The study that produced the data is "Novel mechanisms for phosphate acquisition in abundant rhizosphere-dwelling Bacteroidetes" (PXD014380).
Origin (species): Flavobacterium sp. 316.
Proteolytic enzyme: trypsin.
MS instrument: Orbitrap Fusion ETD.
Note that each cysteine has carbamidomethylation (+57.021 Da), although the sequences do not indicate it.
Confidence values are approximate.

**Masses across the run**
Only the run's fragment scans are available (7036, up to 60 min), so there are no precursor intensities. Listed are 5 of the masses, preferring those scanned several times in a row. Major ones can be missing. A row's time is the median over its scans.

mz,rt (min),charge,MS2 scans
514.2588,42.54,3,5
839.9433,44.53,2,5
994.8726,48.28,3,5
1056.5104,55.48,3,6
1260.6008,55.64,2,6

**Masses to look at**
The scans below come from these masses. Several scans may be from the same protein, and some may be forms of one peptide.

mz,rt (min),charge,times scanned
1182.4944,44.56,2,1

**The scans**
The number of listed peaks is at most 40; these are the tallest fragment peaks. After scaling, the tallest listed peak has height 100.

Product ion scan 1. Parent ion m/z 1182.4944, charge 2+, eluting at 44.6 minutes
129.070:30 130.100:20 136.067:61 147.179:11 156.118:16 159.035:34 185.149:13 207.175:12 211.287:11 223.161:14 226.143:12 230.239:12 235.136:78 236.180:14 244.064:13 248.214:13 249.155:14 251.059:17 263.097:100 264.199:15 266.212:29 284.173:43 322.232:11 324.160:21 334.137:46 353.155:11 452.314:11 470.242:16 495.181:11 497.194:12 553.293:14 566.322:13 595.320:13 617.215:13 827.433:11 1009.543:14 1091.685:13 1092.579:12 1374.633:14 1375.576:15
Possible sequences:
1) DFAYSYNEPMHNDYFWHK: 0.90
Protein: GldK (pkn1_2, A0A1G5KD68, Flavobacterium anhuiense)
Fragment annotation:
129.070 30 n/a
130.100 20 n/a
136.067 61 n/a
147.179 11 n/a
156.118 16 n/a
159.035 34 n/a
185.149 13 n/a
207.175 12 n/a
211.287 11 n/a
223.161 14 n/a
226.143 12 n/a
230.239 12 n/a
235.136 78 n/a
236.180 14 n/a
244.064 13 n/a
248.214 13 n/a
249.155 14 n/a
251.059 17 n/a
263.097 100 b2
264.199 15 n/a
266.212 29 n/a
284.173 43 y2
322.232 11 n/a
324.160 21 n/a
334.137 46 b3
353.155 11 n/a
452.314 11 n/a
470.242 16 y3
495.181 11 n/a
497.194 12 b4
553.293 14 n/a
566.322 13 n/a
595.320 13 n/a
617.215 13 n/a
827.433 11 n/a
1009.543 14 n/a
1091.685 13 n/a
1092.579 12 n/a
1374.633 14 y10
1375.576 15 n/a

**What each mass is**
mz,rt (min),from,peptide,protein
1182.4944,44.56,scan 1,DFAYSYNEPMHNDYFWHK,GldK (A0A1G5KD68)